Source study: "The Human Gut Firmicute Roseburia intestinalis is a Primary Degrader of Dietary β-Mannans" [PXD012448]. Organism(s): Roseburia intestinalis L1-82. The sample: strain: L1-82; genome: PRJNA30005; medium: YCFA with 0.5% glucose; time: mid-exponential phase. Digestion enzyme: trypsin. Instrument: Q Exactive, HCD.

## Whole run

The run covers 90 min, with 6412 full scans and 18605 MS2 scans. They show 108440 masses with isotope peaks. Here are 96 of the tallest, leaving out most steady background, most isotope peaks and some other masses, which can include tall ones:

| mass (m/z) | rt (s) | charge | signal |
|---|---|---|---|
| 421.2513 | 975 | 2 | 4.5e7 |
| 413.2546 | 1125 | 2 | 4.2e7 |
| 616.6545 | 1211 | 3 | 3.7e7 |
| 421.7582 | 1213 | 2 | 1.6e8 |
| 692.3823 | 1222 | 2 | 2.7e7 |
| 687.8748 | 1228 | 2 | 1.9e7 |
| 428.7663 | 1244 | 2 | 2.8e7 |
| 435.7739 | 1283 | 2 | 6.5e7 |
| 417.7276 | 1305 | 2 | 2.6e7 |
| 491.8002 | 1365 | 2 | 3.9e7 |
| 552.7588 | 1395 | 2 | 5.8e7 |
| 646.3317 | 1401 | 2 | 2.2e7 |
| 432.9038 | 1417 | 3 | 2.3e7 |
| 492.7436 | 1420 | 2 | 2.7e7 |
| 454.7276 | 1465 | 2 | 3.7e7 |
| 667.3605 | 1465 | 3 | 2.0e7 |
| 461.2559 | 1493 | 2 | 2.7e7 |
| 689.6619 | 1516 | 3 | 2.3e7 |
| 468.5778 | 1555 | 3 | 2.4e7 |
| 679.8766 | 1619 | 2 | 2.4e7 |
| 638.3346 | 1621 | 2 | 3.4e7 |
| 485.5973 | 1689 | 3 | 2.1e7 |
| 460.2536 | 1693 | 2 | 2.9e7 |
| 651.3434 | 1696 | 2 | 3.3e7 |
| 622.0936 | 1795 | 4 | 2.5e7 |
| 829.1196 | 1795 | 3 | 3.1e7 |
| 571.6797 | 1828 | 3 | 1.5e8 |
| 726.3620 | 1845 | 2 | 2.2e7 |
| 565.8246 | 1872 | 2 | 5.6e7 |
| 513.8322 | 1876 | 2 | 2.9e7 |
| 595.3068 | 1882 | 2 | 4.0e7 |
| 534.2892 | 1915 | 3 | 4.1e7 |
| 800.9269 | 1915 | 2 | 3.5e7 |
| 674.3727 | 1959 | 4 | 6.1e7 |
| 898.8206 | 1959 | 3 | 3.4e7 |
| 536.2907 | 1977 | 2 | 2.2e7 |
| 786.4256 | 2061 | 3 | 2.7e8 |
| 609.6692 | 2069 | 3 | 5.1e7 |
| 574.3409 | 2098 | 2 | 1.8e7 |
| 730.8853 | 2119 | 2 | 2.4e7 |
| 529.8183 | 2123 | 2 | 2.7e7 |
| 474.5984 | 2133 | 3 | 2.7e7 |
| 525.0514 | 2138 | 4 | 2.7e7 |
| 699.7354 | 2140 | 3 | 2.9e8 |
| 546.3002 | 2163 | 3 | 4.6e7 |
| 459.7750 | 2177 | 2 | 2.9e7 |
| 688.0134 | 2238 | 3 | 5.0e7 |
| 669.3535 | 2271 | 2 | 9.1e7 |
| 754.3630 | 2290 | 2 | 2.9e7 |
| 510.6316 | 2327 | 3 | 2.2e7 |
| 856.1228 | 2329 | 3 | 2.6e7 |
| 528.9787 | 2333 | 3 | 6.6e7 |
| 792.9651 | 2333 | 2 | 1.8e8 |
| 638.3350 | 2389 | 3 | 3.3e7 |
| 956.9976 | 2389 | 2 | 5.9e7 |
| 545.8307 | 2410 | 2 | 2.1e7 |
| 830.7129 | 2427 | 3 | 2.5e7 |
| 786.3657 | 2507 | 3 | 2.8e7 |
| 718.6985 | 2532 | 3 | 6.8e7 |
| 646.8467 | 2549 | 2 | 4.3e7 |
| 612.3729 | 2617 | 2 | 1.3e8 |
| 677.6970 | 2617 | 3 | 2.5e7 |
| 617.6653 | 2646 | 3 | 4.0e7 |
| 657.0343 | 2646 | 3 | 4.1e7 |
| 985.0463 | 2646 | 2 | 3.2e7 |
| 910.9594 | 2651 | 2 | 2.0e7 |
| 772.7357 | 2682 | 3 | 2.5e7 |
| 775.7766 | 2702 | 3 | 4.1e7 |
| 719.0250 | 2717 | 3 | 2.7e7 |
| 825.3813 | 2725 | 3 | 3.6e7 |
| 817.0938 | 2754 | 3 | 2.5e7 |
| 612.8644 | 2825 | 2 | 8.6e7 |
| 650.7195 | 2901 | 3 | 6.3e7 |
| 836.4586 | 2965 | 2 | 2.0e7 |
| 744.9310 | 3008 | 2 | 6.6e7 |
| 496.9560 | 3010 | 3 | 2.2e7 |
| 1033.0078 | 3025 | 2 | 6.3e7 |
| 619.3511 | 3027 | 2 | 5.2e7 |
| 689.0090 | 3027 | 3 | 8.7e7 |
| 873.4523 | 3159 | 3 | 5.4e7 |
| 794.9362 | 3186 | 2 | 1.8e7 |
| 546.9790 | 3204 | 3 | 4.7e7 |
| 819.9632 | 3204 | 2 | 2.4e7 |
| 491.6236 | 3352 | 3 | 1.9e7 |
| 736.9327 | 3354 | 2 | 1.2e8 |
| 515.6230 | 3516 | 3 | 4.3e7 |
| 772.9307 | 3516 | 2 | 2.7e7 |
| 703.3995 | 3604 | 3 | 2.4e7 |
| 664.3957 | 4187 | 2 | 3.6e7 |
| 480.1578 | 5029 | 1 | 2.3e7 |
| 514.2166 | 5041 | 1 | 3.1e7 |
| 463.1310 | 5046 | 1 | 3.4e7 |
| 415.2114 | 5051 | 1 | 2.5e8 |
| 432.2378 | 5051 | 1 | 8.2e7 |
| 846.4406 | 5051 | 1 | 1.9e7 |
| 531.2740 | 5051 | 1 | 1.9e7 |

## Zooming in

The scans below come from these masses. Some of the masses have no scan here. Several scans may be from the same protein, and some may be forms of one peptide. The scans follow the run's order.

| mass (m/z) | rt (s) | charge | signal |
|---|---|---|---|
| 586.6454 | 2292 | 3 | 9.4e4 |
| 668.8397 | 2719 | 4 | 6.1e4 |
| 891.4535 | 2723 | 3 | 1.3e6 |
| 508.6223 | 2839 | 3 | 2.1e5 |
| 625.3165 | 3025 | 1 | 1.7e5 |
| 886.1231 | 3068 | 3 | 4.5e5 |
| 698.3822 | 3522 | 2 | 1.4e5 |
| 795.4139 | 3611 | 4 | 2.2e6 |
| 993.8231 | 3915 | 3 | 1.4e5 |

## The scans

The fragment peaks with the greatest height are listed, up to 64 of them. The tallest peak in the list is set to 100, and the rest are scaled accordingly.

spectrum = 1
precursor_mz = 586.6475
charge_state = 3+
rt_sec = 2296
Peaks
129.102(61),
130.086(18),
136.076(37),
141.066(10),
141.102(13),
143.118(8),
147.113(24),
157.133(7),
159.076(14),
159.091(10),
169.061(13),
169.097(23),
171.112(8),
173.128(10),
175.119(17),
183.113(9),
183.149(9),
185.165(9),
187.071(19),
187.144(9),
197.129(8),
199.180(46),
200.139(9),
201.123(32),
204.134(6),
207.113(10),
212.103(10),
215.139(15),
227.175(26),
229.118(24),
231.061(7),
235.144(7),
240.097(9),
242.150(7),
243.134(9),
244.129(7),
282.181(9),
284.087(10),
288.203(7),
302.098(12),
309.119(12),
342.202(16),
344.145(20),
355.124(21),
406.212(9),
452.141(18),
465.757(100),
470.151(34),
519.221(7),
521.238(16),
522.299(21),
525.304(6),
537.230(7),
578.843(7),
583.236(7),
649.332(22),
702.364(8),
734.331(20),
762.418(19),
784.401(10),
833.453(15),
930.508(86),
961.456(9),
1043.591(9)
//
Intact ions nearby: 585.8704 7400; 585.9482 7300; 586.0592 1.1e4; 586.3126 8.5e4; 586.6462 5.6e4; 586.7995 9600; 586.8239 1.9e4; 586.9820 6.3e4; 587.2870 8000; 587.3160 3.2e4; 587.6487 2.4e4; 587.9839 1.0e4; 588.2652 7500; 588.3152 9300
Hits:
- EGADDILLPAIKDC[Carbamidomethyl]VK isolated at M+1 (99%)
Protein: Ribosome maturation factor RimM (rimM, C7GEV3)
Interpreted peaks: 129.102 y1-H2O+; 130.086 y1-NH3+; 141.102 internal PA-CO; 147.113 y1+; 159.076 a2+; 169.061 b2-H2O+; 169.097 internal PA; 187.071 b2+; 199.180 internal IL-CO; 201.123 internal DI-CO; 227.175 internal IL; 229.118 internal DI; 231.061 internal DD; 240.097 b3-H2O+; 244.129 internal KD; 282.181 internal LPA; 302.098 internal ADD; 342.202 internal DIL; 344.145 internal DDI; 355.124 b4-H2O+; 406.212 y3+; 465.757 y8++; 470.151 b5-H2O+; 521.238 y4+; 522.299 y9++; 525.304 internal PAIKD; 578.843 y10++; 583.236 b6-H2O+; 649.332 y5+; 762.418 y6+; 833.453 y7+; 930.508 y8+; 1043.591 y9+

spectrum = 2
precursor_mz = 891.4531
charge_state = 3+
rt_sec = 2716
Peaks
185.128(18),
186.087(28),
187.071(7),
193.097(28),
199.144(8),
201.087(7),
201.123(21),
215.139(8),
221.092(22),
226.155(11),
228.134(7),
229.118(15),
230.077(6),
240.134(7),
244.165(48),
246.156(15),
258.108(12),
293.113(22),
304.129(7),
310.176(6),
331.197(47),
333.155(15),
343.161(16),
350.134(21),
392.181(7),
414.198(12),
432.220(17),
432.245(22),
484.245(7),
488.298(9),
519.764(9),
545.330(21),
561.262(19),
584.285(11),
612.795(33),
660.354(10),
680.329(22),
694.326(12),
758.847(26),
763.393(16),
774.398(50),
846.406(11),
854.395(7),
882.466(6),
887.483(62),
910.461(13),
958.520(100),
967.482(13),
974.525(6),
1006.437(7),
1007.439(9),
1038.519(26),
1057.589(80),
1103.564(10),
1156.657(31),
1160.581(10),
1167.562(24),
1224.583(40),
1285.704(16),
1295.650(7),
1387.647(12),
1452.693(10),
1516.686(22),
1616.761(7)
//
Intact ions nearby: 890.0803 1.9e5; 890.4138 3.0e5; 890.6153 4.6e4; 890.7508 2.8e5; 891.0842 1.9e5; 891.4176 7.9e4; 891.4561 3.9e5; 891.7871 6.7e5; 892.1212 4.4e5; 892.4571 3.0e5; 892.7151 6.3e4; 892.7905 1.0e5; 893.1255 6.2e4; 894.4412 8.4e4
Hits:
- LAFRQM[Oxidation]FGAEGYEVVAINDLTSPK (99%)
Protein: Glyceraldehyde-3-phosphate dehydrogenase (gap, C7GDN3)
Interpreted peaks: 185.128 b2+; 187.071 internal EG; 193.097 internal GY-CO; 199.144 internal VV; 201.087 internal AE; 201.123 internal EV-CO; 215.139 internal LT; 221.092 internal GY; 226.155 y2-H2O+; 228.134 internal IN; 229.118 internal EV; 230.077 internal ND; 244.165 y2+; 258.108 internal GAE; 293.113 internal YE; 331.197 y3+; 343.161 internal IND; 350.134 internal EGY; 392.181 internal YEV; 414.198 internal AIND; 432.245 y4+; 484.245 b8++; 488.298 b4+; 519.764 b9++; 545.330 y5+; 584.285 b10++; 612.795 b11++; 660.354 y6+; 694.326 b12++; 758.847 b13++; 763.393 b6+; 774.398 y7+; 882.466 a7+; 887.483 y8+; 910.461 b7+; 958.520 y9+; 967.482 b8+; 974.525 b9-CH4SO+; 1038.519 b9+; 1057.589 y10+; 1103.564 b10-CH4SO+; 1156.657 y11+; 1160.581 b11-CH4SO+; 1167.562 b10+; 1224.583 b11+; 1285.704 y12+; 1387.647 b12+; 1452.693 b13-CH4SO+; 1516.686 b13+

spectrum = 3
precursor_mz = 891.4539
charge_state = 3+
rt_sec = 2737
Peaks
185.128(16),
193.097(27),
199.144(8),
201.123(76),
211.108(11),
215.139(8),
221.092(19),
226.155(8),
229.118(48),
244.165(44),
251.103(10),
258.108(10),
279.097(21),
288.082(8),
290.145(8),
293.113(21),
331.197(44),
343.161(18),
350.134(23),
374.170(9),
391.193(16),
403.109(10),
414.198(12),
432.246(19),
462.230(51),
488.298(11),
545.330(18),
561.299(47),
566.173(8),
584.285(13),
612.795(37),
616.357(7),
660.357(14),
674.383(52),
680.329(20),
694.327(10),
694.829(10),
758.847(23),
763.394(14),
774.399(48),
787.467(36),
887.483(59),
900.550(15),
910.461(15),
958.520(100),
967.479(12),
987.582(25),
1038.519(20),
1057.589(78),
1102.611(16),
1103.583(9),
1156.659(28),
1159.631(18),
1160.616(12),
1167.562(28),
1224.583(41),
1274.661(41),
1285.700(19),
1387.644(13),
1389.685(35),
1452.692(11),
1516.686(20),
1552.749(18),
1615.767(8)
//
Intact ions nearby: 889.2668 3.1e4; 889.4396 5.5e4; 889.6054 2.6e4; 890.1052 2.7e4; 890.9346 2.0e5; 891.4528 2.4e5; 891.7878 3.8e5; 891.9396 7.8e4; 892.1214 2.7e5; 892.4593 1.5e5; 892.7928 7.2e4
Same precursor as scan 2 and at about the same time. Shared peaks include scan 2's y5+, y6+, y7+, y8+, y9+, y10+, y11+ and y12+.
Hits:
- LAFRQM[Oxidation]FGAEGYEVVAINDLTSPK (99%)
Protein: Glyceraldehyde-3-phosphate dehydrogenase (gap, C7GDN3)
Interpreted peaks: 185.128 b2+; 193.097 internal GY-CO; 199.144 internal VV; 201.123 internal EV-CO; 211.108 internal EV-H2O; 215.139 internal LT; 221.092 internal GY; 226.155 y2-H2O+; 229.118 internal EV; 244.165 y2+; 258.108 internal GAE; 293.113 internal YE; 331.197 y3+; 343.161 internal IND; 350.134 internal EGY; 414.198 internal AIND; 432.246 y4+; 488.298 b4+; 545.330 y5+; 584.285 b10++; 612.795 b11++; 616.357 b5+; 660.357 y6+; 694.327 b12++; 694.829 b12++ M+1; 758.847 b13++; 763.394 b6+; 774.399 y7+; 887.483 y8+; 910.461 b7+; 958.520 y9+; 967.479 b8+; 1038.519 b9+; 1057.589 y10+; 1156.659 y11+; 1167.562 b10+; 1224.583 b11+; 1285.700 y12+; 1387.644 b12+; 1452.692 b13-CH4SO+; 1516.686 b13+; 1615.767 b14+

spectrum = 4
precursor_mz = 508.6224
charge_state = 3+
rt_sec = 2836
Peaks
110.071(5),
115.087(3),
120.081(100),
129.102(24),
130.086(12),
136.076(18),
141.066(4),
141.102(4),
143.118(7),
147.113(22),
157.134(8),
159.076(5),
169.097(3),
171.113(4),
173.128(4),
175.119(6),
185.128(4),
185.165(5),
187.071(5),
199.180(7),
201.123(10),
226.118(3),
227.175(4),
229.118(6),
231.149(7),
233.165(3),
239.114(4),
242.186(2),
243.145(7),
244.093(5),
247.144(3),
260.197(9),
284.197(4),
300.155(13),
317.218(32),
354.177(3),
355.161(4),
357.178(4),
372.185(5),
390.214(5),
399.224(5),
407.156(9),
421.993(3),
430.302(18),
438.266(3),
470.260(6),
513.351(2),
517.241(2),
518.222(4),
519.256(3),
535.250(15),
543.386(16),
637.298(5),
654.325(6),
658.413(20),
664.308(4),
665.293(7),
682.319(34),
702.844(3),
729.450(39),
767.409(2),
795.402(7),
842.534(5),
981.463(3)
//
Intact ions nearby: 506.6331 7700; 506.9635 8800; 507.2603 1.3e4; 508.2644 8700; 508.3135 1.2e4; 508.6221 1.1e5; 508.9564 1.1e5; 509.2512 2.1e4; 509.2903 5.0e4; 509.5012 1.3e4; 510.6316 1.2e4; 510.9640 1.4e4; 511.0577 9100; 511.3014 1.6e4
Hits:
- KNEYFIADLIGLK (99%)
Protein: Ribosome maturation factor RimM (rimM, C7GEV3)
Interpreted peaks: 120.081 imm(F); 129.102 y1-H2O+; 130.086 y1-NH3+; 136.076 imm(Y); 143.118 internal IG-CO; 147.113 y1+; 157.134 internal IA-CO; 159.076 internal AD-CO; 171.113 internal IG; 185.128 internal IA; 187.071 internal AD; 199.180 internal LI-CO; 201.123 internal DL-CO; 226.118 b2-NH3+; 227.175 internal LI; 229.118 internal DL; 242.186 y2-H2O+; 243.145 b2+; 244.093 internal NE; 260.197 y2+; 284.197 internal LIG; 300.155 internal IAD; 317.218 y3+; 354.177 b3-H2O+; 355.161 b3-NH3+; 372.185 b3+; 399.224 internal DLIG; 407.156 internal NEY; 430.302 y4+; 517.241 b4-H2O+; 518.222 b4-NH3+; 535.250 b4+; 543.386 y5+; 654.325 a5+; 658.413 y6+; 664.308 b5-H2O+; 665.293 b5-NH3+; 682.319 b5+; 729.450 y7+; 767.409 a6+; 795.402 b6+; 842.534 y8+; 981.463 b8+

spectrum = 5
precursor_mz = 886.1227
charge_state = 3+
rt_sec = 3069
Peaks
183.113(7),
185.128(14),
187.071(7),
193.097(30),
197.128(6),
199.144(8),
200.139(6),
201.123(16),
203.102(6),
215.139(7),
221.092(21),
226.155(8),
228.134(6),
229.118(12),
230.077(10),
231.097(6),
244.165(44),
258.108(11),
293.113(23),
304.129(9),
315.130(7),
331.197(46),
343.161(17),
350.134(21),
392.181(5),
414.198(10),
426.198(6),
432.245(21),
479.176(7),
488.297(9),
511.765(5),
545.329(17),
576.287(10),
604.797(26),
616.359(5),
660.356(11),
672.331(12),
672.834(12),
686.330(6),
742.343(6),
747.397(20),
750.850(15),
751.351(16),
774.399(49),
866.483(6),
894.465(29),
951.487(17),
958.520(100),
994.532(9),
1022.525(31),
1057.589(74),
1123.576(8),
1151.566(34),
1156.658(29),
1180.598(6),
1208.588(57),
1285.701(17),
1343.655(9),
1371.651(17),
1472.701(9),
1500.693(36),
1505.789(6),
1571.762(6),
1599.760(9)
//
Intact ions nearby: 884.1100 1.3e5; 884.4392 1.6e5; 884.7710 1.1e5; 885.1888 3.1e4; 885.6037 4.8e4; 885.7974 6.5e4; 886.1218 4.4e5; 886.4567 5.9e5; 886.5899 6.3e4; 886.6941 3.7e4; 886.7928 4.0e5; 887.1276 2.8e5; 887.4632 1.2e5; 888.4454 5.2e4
Relative to scan 2, this peptide measures about 15.99 Da lighter. The peaks in common include scan 2's y4+, y5+, y6+, y7+, y9+, y10+, y11+ and y12+. Moved by the same mass, divided by the ion's charge: that scan's b6+ to 747.397, b7+ to 894.465, b8+ to 951.487, b9+ to 1022.525, b9++ to 511.765.
Hits:
- LAFRQMFGAEGYEVVAINDLTSPK (99%)
Protein: Glyceraldehyde-3-phosphate dehydrogenase (gap, C7GDN3)
Interpreted peaks: 185.128 b2+; 187.071 internal EG; 193.097 internal GY-CO; 197.128 internal LT-H2O; 199.144 internal VV; 200.139 internal IN-CO; 201.123 internal EV-CO; 215.139 internal LT; 221.092 internal GY; 226.155 y2-H2O+; 228.134 internal IN; 229.118 internal EV; 230.077 internal ND; 244.165 y2+; 258.108 internal GAE; 293.113 internal YE; 315.130 internal GAEG; 331.197 y3+; 343.161 internal IND; 350.134 internal EGY; 392.181 internal YEV; 414.198 internal AIND; 432.245 y4+; 479.176 internal EGYE; 488.297 b4+; 511.765 b9++; 545.329 y5+; 576.287 b10++; 604.797 b11++; 616.359 b5+; 660.356 y6+; 686.330 b12++; 742.343 b13-NH3++; 747.397 b6+; 750.850 b13++; 751.351 b13++ M+1; 774.399 y7+; 894.465 b7+; 951.487 b8+; 958.520 y9+; 994.532 a9+; 1022.525 b9+; 1057.589 y10+; 1123.576 a10+; 1151.566 b10+; 1156.658 y11+; 1180.598 a11+; 1208.588 b11+; 1285.701 y12+; 1343.655 a12+; 1371.651 b12+; 1472.701 a13+; 1500.693 b13+; 1505.789 y14+; 1571.762 a14+; 1599.760 b14+

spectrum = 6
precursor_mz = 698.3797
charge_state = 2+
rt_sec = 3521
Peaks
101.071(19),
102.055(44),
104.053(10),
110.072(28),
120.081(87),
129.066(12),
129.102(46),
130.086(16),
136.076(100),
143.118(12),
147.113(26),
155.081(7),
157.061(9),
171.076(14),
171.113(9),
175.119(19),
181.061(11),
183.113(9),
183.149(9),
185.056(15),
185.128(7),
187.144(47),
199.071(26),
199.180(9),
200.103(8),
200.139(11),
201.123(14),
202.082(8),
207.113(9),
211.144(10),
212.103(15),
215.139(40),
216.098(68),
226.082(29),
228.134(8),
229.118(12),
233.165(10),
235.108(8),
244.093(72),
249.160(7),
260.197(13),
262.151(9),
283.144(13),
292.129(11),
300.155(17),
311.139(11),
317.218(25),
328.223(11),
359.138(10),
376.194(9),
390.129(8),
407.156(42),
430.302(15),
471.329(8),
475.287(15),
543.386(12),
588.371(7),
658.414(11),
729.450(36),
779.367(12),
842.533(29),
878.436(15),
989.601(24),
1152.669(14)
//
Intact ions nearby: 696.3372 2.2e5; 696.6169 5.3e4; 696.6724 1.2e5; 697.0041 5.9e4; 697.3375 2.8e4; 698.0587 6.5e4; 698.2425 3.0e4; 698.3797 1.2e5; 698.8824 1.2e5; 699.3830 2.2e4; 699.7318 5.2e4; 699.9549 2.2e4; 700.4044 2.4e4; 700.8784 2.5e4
Compared with scan 4, this peptide measures about 128.10 Da lighter. Recurring here: that scan's y1+, y2+, y3+, y4+, y5+, y6+, y7+ and y8+. Shifted by that mass: that scan's b3+ to 244.093 (b2+ here), b4+ to 407.156 (b3+ here).
Hits:
- NEYFIADLIGLK (99%)
Protein: Ribosome maturation factor RimM (rimM, C7GEV3)
Interpreted peaks: 102.055 imm(E); 120.081 imm(F); 129.102 y1-H2O+; 130.086 y1-NH3+; 136.076 imm(Y); 143.118 internal IG-CO; 147.113 y1+; 171.113 internal IG; 185.128 internal IA; 201.123 internal DL-CO; 216.098 a2+; 226.082 b2-H2O+; 229.118 internal DL; 244.093 b2+; 260.197 y2+; 283.144 internal YF-CO; 300.155 internal IAD; 311.139 internal YF; 317.218 y3+; 390.129 b3-NH3+; 407.156 b3+; 430.302 y4+; 543.386 y5+; 658.414 y6+; 729.450 y7+; 842.533 y8+; 989.601 y9+; 1152.669 y10+

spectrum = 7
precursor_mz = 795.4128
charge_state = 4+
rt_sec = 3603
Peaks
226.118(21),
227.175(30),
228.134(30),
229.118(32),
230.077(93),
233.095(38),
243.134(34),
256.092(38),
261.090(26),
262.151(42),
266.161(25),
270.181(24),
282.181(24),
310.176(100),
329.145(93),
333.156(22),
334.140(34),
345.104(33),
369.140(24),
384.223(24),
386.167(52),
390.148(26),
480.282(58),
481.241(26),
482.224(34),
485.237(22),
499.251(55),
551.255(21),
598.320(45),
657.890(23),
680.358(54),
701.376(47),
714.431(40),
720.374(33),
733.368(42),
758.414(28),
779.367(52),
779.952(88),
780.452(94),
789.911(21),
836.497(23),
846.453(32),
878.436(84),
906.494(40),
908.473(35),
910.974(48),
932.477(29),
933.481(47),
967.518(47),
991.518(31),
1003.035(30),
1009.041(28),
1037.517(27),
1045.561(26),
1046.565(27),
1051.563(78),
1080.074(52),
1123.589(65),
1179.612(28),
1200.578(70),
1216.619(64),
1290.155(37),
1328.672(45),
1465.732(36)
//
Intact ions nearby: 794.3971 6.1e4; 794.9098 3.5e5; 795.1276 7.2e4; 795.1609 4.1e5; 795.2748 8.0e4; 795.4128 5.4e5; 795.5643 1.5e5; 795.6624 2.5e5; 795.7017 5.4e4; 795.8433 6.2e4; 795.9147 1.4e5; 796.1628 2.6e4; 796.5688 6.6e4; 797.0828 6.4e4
Hits: no confident match

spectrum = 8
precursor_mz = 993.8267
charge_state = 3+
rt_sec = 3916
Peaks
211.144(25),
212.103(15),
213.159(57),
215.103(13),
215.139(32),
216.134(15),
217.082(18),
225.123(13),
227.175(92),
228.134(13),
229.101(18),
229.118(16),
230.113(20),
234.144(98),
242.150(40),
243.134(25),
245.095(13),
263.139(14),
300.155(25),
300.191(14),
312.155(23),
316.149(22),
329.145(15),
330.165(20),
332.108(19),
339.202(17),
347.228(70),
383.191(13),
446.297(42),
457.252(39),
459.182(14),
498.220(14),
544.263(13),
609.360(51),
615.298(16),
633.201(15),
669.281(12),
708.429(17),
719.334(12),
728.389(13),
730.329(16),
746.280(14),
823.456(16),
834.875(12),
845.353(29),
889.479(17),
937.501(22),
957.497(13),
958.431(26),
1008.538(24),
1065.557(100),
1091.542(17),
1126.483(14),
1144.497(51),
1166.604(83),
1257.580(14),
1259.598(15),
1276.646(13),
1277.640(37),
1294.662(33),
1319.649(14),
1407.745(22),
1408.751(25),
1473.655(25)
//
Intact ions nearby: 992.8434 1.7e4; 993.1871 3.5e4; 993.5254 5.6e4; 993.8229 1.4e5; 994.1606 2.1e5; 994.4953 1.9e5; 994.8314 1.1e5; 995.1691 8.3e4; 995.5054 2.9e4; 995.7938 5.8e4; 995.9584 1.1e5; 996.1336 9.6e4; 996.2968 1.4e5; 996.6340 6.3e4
Hits:
- VISDEGEDLGELTDVLQTGANDVYVISK (99%)
Protein: Ribosome maturation factor RimM (rimM, C7GEV3)
Interpreted peaks: 212.103 internal QT-H2O; 213.159 b2+; 215.103 internal DV; 215.139 y4-NH3++; 216.134 y2-H2O+; 217.082 internal TD; 225.123 internal EL-H2O; 229.118 internal DL; 230.113 internal QT; 234.144 y2+; 242.150 internal LQ; 243.134 internal EL; 263.139 internal VY; 300.155 internal LGE; 300.191 b3+; 312.155 internal LTD-H2O; 316.149 internal ISD; 329.145 internal NDV; 330.165 internal LTD; 332.108 internal SDE; 347.228 y3+; 446.297 y4+; 544.263 b5+; 609.360 y5+; 708.429 y6+; 730.329 b7+; 823.456 y7+; 845.353 b8+; 937.501 y8+; 958.431 b9+; 1008.538 y9+; 1065.557 y10+; 1126.483 b11-H2O+; 1144.497 b11+; 1166.604 y11+; 1257.580 b12+; 1276.646 y12-H2O+; 1277.640 y12-NH3+; 1294.662 y12+; 1407.745 y13+; 1408.751 y13+ M+1; 1473.655 b14+

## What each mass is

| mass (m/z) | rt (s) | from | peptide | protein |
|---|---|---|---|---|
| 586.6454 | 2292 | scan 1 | EGADDILLPAIKDC[Carbamidomethyl]VK isolated at M+1 | rimM |
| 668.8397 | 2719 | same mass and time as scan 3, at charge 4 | LAFRQM[Oxidation]FGAEGYEVVAINDLTSPK | gap |
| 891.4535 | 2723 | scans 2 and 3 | LAFRQM[Oxidation]FGAEGYEVVAINDLTSPK | gap |
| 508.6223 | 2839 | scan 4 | KNEYFIADLIGLK | rimM |
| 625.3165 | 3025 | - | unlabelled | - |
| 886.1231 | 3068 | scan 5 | LAFRQMFGAEGYEVVAINDLTSPK | gap |
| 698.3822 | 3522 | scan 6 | NEYFIADLIGLK | rimM |
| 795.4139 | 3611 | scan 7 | unlabelled | - |
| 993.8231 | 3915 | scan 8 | VISDEGEDLGELTDVLQTGANDVYVISK | rimM |

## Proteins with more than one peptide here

- Scans 1, 4, 6 and 8: 4 peptides of Ribosome maturation factor RimM (rimM, C7GEV3). These scans cover residues 111-167 of its 194 residues.